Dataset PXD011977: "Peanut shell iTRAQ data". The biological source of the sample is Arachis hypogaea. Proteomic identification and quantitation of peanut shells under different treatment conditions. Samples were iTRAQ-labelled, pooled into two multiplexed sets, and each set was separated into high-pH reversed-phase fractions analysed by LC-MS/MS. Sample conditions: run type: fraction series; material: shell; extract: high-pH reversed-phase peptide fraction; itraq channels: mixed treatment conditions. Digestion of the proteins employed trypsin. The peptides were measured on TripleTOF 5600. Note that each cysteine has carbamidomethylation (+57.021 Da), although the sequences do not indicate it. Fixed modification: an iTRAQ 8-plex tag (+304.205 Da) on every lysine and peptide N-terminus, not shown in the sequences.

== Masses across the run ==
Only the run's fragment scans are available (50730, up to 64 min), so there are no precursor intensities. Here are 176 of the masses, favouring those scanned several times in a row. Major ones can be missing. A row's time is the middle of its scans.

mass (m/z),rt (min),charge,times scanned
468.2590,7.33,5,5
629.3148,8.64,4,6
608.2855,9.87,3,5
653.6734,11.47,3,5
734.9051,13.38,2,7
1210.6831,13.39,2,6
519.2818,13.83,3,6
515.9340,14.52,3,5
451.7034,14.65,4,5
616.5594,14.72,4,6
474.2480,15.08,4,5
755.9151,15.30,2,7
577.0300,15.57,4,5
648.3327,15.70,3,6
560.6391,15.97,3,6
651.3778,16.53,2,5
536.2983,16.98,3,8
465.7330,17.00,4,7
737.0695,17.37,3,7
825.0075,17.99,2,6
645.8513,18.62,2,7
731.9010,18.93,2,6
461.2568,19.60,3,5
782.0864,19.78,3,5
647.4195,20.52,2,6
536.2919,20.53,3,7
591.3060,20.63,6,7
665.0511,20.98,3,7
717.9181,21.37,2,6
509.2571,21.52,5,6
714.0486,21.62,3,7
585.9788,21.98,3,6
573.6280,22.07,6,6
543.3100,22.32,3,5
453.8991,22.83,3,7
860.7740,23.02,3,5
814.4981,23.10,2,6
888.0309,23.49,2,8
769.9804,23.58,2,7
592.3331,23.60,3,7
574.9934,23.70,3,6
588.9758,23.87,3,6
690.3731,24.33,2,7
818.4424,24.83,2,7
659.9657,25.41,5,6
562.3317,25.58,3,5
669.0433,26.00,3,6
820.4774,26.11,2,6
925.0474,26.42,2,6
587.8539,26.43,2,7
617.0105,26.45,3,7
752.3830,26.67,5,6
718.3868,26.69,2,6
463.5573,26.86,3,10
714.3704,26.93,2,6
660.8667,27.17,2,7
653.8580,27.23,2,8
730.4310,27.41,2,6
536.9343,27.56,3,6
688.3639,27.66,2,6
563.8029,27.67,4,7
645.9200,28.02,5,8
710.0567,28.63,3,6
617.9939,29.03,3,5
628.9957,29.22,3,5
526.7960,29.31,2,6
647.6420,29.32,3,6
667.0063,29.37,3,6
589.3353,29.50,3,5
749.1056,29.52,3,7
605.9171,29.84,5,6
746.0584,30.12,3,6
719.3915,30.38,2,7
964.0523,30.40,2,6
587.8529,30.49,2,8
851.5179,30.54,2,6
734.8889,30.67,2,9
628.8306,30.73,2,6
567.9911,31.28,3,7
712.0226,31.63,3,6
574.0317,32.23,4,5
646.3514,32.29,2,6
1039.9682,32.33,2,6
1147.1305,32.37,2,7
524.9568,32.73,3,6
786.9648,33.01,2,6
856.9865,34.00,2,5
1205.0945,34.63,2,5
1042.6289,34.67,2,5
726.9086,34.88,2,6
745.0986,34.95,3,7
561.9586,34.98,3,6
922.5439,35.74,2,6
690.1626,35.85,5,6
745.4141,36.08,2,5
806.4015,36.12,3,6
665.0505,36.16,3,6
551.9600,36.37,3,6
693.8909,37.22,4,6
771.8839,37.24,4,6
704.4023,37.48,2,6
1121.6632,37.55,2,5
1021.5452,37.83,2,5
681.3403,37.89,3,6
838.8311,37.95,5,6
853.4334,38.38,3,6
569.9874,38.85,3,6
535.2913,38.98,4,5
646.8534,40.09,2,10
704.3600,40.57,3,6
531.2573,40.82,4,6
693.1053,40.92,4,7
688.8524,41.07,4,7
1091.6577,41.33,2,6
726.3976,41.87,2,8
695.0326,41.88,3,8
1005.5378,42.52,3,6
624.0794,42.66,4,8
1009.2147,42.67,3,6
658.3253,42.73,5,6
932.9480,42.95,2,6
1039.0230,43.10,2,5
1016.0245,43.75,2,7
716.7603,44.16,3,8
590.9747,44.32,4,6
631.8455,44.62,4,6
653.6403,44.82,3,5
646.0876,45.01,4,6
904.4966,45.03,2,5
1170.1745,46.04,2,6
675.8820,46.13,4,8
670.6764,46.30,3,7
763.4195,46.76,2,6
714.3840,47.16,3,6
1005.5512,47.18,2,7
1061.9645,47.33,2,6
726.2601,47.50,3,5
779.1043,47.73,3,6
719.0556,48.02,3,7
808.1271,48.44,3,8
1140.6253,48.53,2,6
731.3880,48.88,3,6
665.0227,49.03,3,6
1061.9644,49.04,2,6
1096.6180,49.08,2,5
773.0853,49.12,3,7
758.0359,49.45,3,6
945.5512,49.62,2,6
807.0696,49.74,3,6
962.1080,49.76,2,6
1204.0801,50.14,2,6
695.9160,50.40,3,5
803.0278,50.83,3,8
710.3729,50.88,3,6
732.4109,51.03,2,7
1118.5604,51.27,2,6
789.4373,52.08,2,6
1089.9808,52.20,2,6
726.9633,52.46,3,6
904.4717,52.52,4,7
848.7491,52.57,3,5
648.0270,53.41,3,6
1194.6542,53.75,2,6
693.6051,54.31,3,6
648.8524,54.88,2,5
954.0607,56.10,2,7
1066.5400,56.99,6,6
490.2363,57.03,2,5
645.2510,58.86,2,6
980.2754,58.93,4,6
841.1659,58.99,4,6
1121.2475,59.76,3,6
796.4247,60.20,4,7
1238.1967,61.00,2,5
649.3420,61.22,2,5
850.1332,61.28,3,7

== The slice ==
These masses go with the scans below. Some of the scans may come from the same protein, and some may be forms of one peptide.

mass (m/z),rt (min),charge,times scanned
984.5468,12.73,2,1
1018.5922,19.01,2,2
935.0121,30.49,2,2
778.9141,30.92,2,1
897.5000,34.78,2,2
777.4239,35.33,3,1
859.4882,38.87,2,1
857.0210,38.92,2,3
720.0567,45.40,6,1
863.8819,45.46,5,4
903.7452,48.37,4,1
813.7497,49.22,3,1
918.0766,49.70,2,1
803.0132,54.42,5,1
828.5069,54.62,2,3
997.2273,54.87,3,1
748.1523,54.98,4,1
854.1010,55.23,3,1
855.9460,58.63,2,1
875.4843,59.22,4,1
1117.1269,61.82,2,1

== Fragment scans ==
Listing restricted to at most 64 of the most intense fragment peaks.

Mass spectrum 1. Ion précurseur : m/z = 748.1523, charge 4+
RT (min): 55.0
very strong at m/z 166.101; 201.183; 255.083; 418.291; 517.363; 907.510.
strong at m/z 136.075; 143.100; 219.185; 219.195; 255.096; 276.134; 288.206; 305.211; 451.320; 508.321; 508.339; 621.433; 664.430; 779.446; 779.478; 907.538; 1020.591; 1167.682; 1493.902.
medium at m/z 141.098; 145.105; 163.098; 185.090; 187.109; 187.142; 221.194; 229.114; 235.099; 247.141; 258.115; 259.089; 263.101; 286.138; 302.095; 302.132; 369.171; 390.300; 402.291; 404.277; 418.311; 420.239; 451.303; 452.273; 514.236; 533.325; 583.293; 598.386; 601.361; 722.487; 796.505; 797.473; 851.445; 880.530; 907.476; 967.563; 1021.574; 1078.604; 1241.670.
Candidates: {"LVFDQIFQEGDLVDVSGTTIGK": "99%"}
Marked peaks: {"internal GDL": 286.138, "internal EGD": 302.095, "internal DVS": 302.132, "tag ion": 305.211, "a1": 390.300, "b1": 418.291, "y1": 451.320, "y2": 508.339, "b2": 517.363, "y3": 621.433, "b3": 664.430, "b4": 779.446, "y6": 880.530, "b5": 907.510, "y7": 967.563, "b6": 1020.591, "b7": 1167.682}

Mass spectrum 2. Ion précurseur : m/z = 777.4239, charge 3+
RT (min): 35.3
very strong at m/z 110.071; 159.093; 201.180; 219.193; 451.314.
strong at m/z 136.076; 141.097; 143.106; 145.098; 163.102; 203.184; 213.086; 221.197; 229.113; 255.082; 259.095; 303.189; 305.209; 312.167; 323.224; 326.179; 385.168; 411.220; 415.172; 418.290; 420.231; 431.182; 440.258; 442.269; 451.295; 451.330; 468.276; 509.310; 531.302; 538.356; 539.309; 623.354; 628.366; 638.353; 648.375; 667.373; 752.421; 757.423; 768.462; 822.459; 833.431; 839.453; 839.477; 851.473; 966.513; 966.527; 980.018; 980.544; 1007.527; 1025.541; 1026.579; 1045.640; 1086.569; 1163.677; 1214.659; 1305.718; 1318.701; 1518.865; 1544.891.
Candidates: {"YAVNSVSFIPADTPLK": "90%"}
Marked peaks: {"imm(Y)": 136.076, "tag ion": 305.209, "y1": 451.314, "b1": 468.276, "b2": 539.309, "b4": 752.421, "b5": 839.453, "b7-H2O": 1007.527, "b7": 1025.541, "y7": 1045.640}

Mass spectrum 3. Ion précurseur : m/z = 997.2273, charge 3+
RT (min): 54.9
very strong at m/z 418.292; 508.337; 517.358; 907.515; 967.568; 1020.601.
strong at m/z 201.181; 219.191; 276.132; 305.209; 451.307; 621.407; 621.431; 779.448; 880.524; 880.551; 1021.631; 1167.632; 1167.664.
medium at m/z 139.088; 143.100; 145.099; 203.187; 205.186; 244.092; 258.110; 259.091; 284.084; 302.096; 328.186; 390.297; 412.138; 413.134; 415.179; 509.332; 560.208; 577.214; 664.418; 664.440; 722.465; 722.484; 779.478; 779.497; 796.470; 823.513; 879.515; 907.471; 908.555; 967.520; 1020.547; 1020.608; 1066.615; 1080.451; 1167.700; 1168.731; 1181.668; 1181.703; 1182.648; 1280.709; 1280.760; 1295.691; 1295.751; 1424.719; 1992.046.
The same neutral mass as scan 1, at another charge and at about the same time. The peaks in common include scan 1's b3, b4, b5, b6, b7, y2, y3 and y7.
Candidates: {"LVFDQIFQEGDLVDVSGTTIGK": "99%"}
Marked peaks: {"internal DQ": 244.092, "internal FQ": 276.132, "internal EGD-H2O": 284.084, "internal EGD": 302.096, "tag ion": 305.209, "internal DLV": 328.186, "a1": 390.297, "internal EGDL": 415.179, "b1": 418.292, "y2": 508.337, "b2": 517.358, "y3": 621.431, "b3": 664.440, "y4": 722.465, "b4": 779.448, "y5": 823.513, "a5": 879.515, "y6": 880.551, "b5": 907.515, "y7": 967.568, "b6": 1020.601, "b7": 1167.664, "y9": 1181.668, "y10": 1280.760, "b8": 1295.751}

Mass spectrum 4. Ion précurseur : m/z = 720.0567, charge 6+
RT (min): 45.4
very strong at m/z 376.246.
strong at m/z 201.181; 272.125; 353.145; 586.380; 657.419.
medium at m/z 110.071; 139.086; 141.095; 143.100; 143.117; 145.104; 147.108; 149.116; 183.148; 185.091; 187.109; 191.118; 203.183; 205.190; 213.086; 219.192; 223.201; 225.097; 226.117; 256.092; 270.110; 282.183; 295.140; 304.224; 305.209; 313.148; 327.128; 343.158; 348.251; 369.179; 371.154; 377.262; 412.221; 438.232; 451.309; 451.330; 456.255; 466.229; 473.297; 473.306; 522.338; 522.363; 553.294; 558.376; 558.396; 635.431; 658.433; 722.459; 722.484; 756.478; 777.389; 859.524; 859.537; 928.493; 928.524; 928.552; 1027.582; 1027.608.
Candidates: {"APIAVGDVIPDGTLAFLDNDNKPQSVSIHSLAK": "90%"}
Marked peaks: {"imm(H)": 110.071, "internal PD-CO": 185.091, "internal PD": 213.086, "internal HS": 225.097, "internal PQ": 226.117, "internal VGD": 272.125, "internal PQS-H2O": 295.140, "tag ion": 305.209, "internal PQS": 313.148, "internal LDN": 343.158, "a1": 348.251, "internal PDGT": 371.154, "b1": 376.246, "y1": 451.309, "b2": 473.306, "y2": 522.363, "internal PIAVGD": 553.294, "a3": 558.396, "b3": 586.380, "y3": 635.431, "b4": 657.419, "y4": 722.459, "b5": 756.478, "y5": 859.537, "b7": 928.552, "b8": 1027.608}

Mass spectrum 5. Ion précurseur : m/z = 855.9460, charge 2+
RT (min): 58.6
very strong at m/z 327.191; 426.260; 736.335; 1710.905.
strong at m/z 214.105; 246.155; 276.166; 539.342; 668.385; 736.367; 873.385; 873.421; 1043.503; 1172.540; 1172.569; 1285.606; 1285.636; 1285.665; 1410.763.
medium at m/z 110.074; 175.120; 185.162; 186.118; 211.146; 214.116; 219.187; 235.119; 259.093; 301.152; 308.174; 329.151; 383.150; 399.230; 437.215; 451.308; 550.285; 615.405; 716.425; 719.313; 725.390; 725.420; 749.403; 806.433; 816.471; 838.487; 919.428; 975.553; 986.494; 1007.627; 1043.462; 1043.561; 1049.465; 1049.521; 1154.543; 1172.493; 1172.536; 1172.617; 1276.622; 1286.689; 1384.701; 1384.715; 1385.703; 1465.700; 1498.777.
Candidates: {"CAGNVVVNRFDR": "30%", "FSEAFSM[+15.9949]RFLR": "5%"}
The fragments do not clearly separate these candidates.
Marked peaks (first sequence): {"y1": 175.120, "y3": 437.215, "y6": 806.433, "prec": 1710.905}

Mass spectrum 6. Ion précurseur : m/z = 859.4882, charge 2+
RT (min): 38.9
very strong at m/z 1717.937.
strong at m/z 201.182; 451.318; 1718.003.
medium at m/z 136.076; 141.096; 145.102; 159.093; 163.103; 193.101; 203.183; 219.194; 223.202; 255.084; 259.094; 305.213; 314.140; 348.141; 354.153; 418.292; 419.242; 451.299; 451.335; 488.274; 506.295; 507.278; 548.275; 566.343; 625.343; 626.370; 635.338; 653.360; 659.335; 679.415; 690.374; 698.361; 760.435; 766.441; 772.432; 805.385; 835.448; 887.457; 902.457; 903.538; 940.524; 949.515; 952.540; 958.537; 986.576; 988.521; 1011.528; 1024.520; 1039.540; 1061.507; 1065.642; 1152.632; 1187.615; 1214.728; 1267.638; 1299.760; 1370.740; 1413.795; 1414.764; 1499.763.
Candidates: {"NSFISWIDK": "99%"}
Marked peaks: {"imm(W)": 159.093, "tag ion": 305.213, "y1": 451.318, "b2-H2O": 488.274, "b2": 506.295, "y2": 566.343, "b3-H2O": 635.338, "b3": 653.360, "b4": 766.441, "b5-H2O": 835.448, "y5": 952.540, "b6": 1039.540, "y6": 1065.642, "b7": 1152.632, "b8": 1267.638}

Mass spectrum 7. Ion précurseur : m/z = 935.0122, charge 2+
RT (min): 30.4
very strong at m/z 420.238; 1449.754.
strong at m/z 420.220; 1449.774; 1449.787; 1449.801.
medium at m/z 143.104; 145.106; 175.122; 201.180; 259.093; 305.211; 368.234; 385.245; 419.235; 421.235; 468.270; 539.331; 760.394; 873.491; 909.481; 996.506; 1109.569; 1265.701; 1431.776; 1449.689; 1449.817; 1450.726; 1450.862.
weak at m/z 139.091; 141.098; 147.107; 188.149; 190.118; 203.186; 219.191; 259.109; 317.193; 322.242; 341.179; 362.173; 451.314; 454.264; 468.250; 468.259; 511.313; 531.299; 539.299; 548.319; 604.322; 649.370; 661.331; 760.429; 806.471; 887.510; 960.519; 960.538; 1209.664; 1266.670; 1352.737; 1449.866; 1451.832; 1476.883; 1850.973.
Candidates: {"DPSGVLSPYTYPLR": "99%"}
Marked peaks: {"y1": 175.122, "tag ion": 305.211, "internal PYT": 362.173, "y3-NH3": 368.234, "b1": 420.238, "internal PSGVL": 454.264, "y4-NH3": 531.299, "y4": 548.319, "b3": 604.322, "y5": 649.370, "b5": 760.429, "b6": 873.491, "y7": 909.481, "b7": 960.538, "y8": 996.506, "y11": 1265.701, "y12": 1352.737, "y13-H2O": 1431.776, "y13": 1449.774}

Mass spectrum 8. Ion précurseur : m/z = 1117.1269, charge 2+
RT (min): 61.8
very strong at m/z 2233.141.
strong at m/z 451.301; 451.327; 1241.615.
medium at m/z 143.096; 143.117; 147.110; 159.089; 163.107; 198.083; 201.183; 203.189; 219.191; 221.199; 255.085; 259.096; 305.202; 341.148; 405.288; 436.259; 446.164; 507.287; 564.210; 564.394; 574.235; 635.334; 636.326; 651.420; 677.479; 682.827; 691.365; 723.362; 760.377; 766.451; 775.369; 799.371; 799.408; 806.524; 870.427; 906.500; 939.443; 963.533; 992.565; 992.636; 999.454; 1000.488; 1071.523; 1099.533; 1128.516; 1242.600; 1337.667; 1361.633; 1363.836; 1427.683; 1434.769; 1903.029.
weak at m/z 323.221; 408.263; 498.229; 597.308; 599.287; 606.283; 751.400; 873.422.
Candidates: {"MAEYAEELWELLK": "99%"}
Marked peaks: {"imm(W)": 159.089, "a1": 408.263, "b1": 436.259, "y1": 451.327, "b2": 507.287, "y2": 564.394, "b3": 636.326, "y3": 677.479, "b4": 799.408, "y4": 806.524, "b5": 870.427, "b7": 1128.516, "b8": 1241.615, "b9": 1427.683}

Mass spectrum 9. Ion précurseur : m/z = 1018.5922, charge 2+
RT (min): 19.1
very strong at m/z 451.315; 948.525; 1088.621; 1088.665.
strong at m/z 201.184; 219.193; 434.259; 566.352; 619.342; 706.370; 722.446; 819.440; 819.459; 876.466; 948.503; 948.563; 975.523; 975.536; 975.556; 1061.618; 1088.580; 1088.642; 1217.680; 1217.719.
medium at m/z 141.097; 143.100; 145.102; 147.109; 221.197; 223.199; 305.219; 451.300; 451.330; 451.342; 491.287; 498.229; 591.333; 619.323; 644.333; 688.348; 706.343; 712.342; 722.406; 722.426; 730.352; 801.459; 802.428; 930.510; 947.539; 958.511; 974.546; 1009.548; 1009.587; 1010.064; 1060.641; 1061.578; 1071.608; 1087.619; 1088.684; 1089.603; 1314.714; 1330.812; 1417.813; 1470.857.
Candidates: {"EGQSIGVIPEGVDK": "99%"}
Marked peaks: {"b1": 434.259, "y1": 451.315, "y2": 566.352, "a3": 591.333, "b3": 619.342, "b4-H2O": 688.348, "b4": 706.370, "y4": 722.426, "b5-NH3": 802.428, "b5": 819.459, "b6": 876.466, "y6-H2O": 930.510, "y6": 948.525, "b7-NH3": 958.511, "b7": 975.536, "prec-H2O²⁺": 1009.587, "prec-NH3²⁺": 1010.064, "y7": 1061.618, "b8-NH3": 1071.608, "b8": 1088.621, "y9": 1217.719, "b10": 1314.714, "y10": 1330.812, "y11": 1417.813}

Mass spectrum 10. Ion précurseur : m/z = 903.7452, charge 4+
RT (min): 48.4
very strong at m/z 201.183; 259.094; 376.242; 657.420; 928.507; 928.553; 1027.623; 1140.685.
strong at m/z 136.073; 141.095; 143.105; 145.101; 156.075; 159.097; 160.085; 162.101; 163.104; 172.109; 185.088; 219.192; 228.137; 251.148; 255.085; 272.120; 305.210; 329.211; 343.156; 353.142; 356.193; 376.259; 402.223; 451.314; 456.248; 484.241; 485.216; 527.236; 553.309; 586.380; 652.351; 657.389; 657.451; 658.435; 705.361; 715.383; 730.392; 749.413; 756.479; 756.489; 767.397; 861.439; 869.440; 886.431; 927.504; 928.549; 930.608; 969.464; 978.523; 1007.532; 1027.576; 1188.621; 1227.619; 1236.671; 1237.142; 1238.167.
Compared with scan 4, this peptide measures about 703.34 Da lighter. Shared peaks include that scan's b3, b4, b5, b7 and b8.
Candidates: {"APIAVGDVIPDGTLAFLDNDNKPQSVSIH": "90%"}
Marked peaks: {"y1": 156.075, "y4²⁺": 228.137, "y2-H2O": 251.148, "tag ion": 305.210, "y3": 356.193, "internal PDGTL": 484.241, "b3": 586.380, "y6-H2O": 652.351, "y9²⁺": 657.389, "b4": 657.420, "b5": 756.489, "y7": 767.397, "b7": 928.549, "b8": 1027.623, "b9": 1140.685, "y20-H2O²⁺": 1227.619}

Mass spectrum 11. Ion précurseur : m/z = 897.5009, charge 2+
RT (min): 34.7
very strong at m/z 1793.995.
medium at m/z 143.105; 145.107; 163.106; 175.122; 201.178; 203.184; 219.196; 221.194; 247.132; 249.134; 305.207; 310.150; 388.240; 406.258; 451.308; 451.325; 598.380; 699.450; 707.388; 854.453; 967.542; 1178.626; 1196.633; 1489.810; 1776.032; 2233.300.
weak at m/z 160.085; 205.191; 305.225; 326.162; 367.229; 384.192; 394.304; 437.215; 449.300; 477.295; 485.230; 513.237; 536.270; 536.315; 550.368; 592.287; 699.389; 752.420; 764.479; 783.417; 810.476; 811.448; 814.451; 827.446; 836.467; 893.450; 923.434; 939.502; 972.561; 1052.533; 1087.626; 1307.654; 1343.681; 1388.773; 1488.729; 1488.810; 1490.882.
Candidates: {"TATEFLQTFK": "99%"}
Marked peaks: {"b1": 406.258, "a2": 449.300, "y1": 451.325, "b2": 477.295, "y2": 598.380, "b4": 707.388, "y4-NH3": 810.476, "b5": 854.453, "b6": 967.542, "y6": 1087.626, "b8-H2O": 1178.626, "b8": 1196.633, "y9": 1388.773}

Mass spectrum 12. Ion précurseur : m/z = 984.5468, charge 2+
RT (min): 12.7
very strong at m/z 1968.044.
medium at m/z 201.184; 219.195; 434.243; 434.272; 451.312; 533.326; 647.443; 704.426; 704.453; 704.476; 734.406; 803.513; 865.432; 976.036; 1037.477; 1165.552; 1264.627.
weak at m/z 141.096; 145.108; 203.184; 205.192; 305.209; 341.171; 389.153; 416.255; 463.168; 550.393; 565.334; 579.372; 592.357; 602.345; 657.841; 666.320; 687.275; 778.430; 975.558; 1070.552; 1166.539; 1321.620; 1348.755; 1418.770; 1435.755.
Candidates: {"EVSNMGDQVGPVK": "99%"}
Marked peaks: {"y1": 451.312, "b2": 533.326, "y2": 550.393, "a3": 592.357, "b3-H2O": 602.345, "y3": 647.443, "y4": 704.453, "b4": 734.406, "y5": 803.513, "b5": 865.432, "prec-NH3²⁺": 976.036, "b7": 1037.477, "b8": 1165.552, "b9": 1264.627, "b10": 1321.620, "y11": 1435.755}

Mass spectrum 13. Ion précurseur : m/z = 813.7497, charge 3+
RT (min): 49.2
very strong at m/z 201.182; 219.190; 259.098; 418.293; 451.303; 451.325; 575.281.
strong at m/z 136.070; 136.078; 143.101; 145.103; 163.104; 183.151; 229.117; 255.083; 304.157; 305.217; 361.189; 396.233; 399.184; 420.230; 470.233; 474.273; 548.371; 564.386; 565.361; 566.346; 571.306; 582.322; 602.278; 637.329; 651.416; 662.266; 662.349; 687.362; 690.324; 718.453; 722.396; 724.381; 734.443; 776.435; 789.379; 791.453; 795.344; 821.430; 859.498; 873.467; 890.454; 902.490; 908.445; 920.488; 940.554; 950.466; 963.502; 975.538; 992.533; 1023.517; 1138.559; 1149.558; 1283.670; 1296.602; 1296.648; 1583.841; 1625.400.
Candidates: {"INSVLSGVQVDDSLAYGLER": "75%", "DSTNVEQAFMAMSASIK via the M+1 peak": "5%"}
The fragments do not clearly separate these candidates.
Marked peaks (first sequence): {"imm(Y)": 136.078, "y2": 304.157, "tag ion": 305.217, "b1": 418.293, "y4": 474.273, "y5": 637.329, "b4": 718.453, "y9": 1023.517, "y10": 1138.559}

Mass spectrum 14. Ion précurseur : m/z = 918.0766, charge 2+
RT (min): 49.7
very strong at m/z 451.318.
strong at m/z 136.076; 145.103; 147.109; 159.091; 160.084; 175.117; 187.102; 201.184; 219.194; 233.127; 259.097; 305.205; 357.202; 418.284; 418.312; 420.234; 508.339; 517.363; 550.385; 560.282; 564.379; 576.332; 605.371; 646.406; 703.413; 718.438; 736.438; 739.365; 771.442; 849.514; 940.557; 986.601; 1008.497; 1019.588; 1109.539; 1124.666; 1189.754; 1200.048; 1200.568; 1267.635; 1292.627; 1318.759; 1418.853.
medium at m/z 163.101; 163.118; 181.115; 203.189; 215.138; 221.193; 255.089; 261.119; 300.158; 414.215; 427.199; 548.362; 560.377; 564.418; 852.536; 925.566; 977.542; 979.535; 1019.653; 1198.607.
Candidates: {"LVEGLGILGEVK": "99%"}
Marked peaks: {"y1": 451.318, "b2": 517.363, "y2": 550.385, "b3": 646.406, "y4-H2O": 718.438, "y4": 736.438, "b7": 986.601, "y7": 1019.653, "y9": 1189.754}

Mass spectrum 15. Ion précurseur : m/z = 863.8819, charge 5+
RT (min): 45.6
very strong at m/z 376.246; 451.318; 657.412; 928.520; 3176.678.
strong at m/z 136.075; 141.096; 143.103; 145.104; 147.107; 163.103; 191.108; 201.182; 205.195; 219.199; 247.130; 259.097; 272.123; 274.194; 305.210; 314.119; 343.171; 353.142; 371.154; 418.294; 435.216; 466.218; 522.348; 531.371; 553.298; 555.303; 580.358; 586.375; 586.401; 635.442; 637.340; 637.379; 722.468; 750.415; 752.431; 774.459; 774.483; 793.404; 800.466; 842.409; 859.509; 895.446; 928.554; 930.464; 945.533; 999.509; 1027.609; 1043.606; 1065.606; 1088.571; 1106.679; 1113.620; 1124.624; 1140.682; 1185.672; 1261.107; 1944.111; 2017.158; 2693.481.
The same neutral mass as scan 4, in a different charge state and at about the same time. The peaks in common include scan 4's b1, b3, b4, b7, b8, y1, y3 and y4.
Candidates: {"APIAVGDVIPDGTLAFLDNDNKPQSVSIHSLAK": "90%"}
Marked peaks: {"internal VGD": 272.123, "tag ion": 305.210, "internal PDGT": 371.154, "b1": 376.246, "y1": 451.318, "y2": 522.348, "internal PIAVGD": 553.298, "b3": 586.375, "y3": 635.442, "b4": 657.412, "y4": 722.468, "y5": 859.509, "b7": 928.554, "b8": 1027.609, "b9": 1140.682, "y13": 2017.158}

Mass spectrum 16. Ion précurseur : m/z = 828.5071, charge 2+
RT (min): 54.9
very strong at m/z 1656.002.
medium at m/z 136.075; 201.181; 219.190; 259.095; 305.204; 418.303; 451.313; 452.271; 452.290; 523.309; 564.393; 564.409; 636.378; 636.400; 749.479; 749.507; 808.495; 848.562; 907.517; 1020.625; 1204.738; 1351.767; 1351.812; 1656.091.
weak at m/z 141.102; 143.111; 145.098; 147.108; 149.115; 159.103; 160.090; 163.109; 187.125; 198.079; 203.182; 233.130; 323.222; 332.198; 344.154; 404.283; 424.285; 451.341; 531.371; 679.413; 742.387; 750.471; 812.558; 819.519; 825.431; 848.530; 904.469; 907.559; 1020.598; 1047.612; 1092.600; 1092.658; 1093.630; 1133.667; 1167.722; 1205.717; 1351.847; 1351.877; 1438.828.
Candidates: {"FALLVEDLK": "99%"}
Marked peaks: {"a1": 424.285, "y1": 451.313, "b1": 452.290, "b2": 523.309, "y2": 564.409, "b3": 636.400, "b4": 749.479, "prec-H2O²⁺": 819.519, "b5": 848.562, "y6": 1020.625, "y8": 1204.738, "b8": 1205.717}

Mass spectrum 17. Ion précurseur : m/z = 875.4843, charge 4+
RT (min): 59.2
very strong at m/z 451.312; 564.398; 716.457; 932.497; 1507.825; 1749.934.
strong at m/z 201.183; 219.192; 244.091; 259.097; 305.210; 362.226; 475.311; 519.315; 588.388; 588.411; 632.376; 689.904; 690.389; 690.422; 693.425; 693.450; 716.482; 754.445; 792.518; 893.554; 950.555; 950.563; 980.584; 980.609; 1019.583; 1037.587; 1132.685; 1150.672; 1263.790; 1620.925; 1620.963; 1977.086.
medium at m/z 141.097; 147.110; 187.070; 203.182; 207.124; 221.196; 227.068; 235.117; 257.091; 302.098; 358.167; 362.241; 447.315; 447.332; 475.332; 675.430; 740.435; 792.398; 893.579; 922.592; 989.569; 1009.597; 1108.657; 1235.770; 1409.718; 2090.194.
Candidates: {"GILQPHSLIDELENILGEDQSTVELK": "99%"}
Marked peaks: {"internal GE": 187.070, "internal PH-CO": 207.124, "internal PH": 235.117, "internal EN": 244.091, "internal GED": 302.098, "tag ion": 305.210, "b1": 362.241, "a2": 447.315, "y1": 451.312, "b2": 475.311, "b7²⁺": 519.315, "y2": 564.398, "b3": 588.411, "b9²⁺": 632.376, "y3-H2O": 675.430, "b10²⁺": 689.904, "y3": 693.450, "b4": 716.457, "y4": 792.518, "y5": 893.554, "b14²⁺": 932.497, "b6": 950.563, "y6": 980.584, "a7": 1009.597, "b7-H2O": 1019.583, "b7": 1037.587, "y7": 1108.657, "b8-H2O": 1132.685, "b8": 1150.672, "a9": 1235.770, "b9": 1263.790, "y10": 1409.718, "b11": 1507.825, "b12": 1620.925, "b13": 1749.934, "b15": 1977.086, "b16": 2090.194}

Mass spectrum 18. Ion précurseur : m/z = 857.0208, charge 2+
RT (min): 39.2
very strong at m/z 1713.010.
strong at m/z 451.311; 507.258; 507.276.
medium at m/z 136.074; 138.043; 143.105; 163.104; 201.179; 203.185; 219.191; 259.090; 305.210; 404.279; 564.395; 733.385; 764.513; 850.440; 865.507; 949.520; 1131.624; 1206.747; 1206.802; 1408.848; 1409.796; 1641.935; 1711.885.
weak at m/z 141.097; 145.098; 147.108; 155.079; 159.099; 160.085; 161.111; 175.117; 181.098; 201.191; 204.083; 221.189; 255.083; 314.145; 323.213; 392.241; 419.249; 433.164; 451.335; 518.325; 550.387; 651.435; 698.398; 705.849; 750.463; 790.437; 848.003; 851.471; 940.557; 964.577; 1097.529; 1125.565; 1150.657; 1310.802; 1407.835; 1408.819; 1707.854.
Candidates: {"SDPFVVLSLK": "99%"}
Marked peaks: {"tag ion": 305.210, "b1": 392.241, "y1": 451.311, "b2": 507.276, "y2": 564.395, "y3": 651.435, "b4-H2O": 733.385, "y4": 764.513, "prec-H2O²⁺": 848.003, "b5": 850.440, "b6": 949.520, "b8-H2O": 1131.624, "y8": 1206.747}

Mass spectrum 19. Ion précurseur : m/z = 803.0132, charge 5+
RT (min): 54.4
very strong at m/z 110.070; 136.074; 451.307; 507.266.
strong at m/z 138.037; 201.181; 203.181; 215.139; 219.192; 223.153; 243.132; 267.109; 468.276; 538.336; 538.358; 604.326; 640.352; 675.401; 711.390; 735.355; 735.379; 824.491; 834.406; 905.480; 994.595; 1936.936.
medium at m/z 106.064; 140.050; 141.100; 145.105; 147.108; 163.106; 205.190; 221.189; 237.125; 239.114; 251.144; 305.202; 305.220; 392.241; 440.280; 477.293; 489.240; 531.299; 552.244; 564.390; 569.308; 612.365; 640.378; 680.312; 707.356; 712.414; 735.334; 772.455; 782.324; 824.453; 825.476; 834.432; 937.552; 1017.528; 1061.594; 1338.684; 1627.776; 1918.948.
Candidates: {"YTAALLGYAEEHETTVLELTYNYGVTEHSK": "90%"}
Marked peaks: {"imm(H)": 110.070, "imm(Y)": 136.074, "a1": 440.280, "b1": 468.276, "y7²⁺": 531.299, "y2": 538.358, "y8-NH3²⁺": 604.326, "a3": 612.365, "b3": 640.352, "y3": 675.401, "b4": 711.390, "b5": 824.491, "b6": 937.552, "b7": 994.595, "y7": 1061.594, "y9": 1338.684, "b15-H2O": 1936.936}

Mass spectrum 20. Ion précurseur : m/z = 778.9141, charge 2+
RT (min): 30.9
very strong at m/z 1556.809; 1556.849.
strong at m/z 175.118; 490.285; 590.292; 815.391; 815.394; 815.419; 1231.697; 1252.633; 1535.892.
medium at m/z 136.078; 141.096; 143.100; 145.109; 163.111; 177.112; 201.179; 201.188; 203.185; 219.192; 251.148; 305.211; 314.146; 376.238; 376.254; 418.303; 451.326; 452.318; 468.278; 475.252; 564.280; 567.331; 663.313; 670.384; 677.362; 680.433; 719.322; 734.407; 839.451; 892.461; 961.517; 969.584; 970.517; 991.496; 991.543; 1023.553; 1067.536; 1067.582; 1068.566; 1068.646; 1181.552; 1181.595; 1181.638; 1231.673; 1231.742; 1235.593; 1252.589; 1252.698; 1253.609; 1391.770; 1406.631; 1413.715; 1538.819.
Candidates: {"ANPFYASLVDR": "90%"}
Marked peaks: {"imm(Y)": 136.078, "y1": 175.118, "tag ion": 305.211, "b1": 376.254, "b2": 490.285, "b4": 734.407, "y8": 970.517, "y9": 1067.536, "y10": 1181.595}

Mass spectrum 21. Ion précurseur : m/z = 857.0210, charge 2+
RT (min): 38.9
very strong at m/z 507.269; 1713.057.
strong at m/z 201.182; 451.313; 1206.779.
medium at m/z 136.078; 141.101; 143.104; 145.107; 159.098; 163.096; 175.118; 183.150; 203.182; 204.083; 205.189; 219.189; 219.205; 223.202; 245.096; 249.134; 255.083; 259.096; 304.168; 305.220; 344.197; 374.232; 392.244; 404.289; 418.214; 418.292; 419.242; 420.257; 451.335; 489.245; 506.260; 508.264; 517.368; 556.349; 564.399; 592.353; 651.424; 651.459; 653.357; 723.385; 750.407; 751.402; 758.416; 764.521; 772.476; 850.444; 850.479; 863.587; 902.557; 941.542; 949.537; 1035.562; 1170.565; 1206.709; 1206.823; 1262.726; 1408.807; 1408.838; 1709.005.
Same precursor as scan 18 and at about the same time. Shared peaks include scan 18's b1, b2, b6, y1, y2, y3 and y4.
Candidates: {"SDPFVVLSLK": "99%"}
Marked peaks: {"internal PFV": 344.197, "b1": 392.244, "y1": 451.313, "b2": 507.269, "internal PFVVL": 556.349, "y2": 564.399, "y3": 651.424, "b4": 751.402, "y4": 764.521, "y5": 863.587, "b6": 949.537, "y8": 1206.779, "b9": 1262.726}

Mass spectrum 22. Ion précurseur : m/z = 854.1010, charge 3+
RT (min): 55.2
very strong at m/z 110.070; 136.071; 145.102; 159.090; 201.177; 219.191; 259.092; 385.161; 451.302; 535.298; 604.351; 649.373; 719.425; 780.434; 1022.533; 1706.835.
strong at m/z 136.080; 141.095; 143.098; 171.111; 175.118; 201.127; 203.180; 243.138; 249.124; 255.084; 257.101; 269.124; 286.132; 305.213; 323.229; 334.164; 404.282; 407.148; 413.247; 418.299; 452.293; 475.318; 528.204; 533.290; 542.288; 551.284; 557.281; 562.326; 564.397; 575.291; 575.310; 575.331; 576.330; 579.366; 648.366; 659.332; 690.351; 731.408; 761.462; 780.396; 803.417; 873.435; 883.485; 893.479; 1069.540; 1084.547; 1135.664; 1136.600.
Candidates: {"GLSSMIEIVNMDYIN[+0.9840]TAVER": "35%", "GLSSMIEIVNMDYINTAVER via the M+1 peak": "10%"}
Either deamidation, or the instrument picked a heavier isotope.
Marked peaks (first sequence): {"y1": 175.118, "tag ion": 305.213, "b2": 475.318, "y5": 575.310, "b4": 649.373, "y6": 690.351, "b5": 780.434, "y7": 803.417, "b7": 1022.533}

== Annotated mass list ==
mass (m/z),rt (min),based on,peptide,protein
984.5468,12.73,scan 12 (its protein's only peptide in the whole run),EVSNMGDQVGPVK,RNA helicase (A0A444YA51) (rests on one peptide)
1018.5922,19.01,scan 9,EGQSIGVIPEGVDK,"Ferredoxin--NADP reductase, chloroplastic (A0A445EUV7)"
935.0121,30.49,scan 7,DPSGVLSPYTYPLR,Putative cinnamyl alcohol dehydrogenase (A0A444XVB0)
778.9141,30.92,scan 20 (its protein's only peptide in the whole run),ANPFYASLVDR,D-aminoacyl-tRNA deacylase (A0A444WYN0) (rests on one peptide)
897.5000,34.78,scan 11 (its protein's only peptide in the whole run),TATEFLQTFK,glycerol-3-phosphate dehydrogenase (A0A444XT88) (rests on one peptide)
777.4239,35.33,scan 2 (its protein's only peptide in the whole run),YAVNSVSFIPADTPLK,L-ascorbate oxidase (A0A444Y784) (rests on one peptide)
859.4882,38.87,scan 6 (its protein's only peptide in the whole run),NSFISWIDK,PRISE-like Rossmann-fold domain-containing protein (A0A445D0U4) (rests on one peptide)
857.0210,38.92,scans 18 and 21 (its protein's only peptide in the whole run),SDPFVVLSLK,Synaptotagmin (A0A445EMS9) (rests on one peptide)
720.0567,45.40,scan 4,APIAVGDVIPDGTLAFLDNDNKPQSVSIHSLAK,Glutaredoxin-dependent peroxiredoxin (Q06H32)
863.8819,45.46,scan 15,APIAVGDVIPDGTLAFLDNDNKPQSVSIHSLAK,Glutaredoxin-dependent peroxiredoxin (Q06H32)
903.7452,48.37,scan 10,APIAVGDVIPDGTLAFLDNDNKPQSVSIH,Glutaredoxin-dependent peroxiredoxin (Q06H32)
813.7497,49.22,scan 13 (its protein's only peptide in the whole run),INSVLSGVQVDDSLAYGLER (uncertain),"ABC transporter B family member (A0A444YY86), if the peptide is right (rests on one peptide)"
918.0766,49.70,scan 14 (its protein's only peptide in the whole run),LVEGLGILGEVK,AAA+ ATPase domain-containing protein (A0A445CGP0) (rests on one peptide)
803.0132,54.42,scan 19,YTAALLGYAEEHETTVLELTYNYGVTEHSK,a variant or close relative of lactoylglutathione lyase (A0A445EL39)
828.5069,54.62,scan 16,FALLVEDLK,Glutaredoxin-dependent peroxiredoxin (Q06H32)
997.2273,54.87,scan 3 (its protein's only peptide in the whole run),LVFDQIFQEGDLVDVSGTTIGK,Large ribosomal subunit protein uL3c (A0A445DX93) (rests on one peptide)
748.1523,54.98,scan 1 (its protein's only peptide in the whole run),LVFDQIFQEGDLVDVSGTTIGK,Large ribosomal subunit protein uL3c (A0A445DX93) (rests on one peptide)
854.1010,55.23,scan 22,GLSSMIEIVNMDYIN[+0.9840]TAVER (only a guess),"Putative cinnamyl alcohol dehydrogenase (A0A444XVB0), if the peptide is right"
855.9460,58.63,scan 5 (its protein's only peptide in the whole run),CAGNVVVNRFDR (only a guess),"SWIM-type domain-containing protein (A0A444YD65), if the peptide is right (rests on one peptide)"
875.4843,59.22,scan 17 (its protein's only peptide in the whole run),GILQPHSLIDELENILGEDQSTVELK,Sucrose synthase (A0A444YIE4) (rests on one peptide)
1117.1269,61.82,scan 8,MAEYAEELWELLK,"Ferredoxin--NADP reductase, chloroplastic (A0A445EUV7)"

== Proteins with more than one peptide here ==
- Scans 4, 10, 15 and 16: 3 peptides of Glutaredoxin-dependent peroxiredoxin (Ahy_B05g074802, Q06H32). These scans cover residues 2-34 and 130-138 of its 162 residues.
- Scans 8 and 9: 2 peptides of Ferredoxin--NADP reductase, chloroplastic (Ahy_A01g003976, A0A445EUV7). These scans cover residues 121-134 and 300-312 of its 363 residues.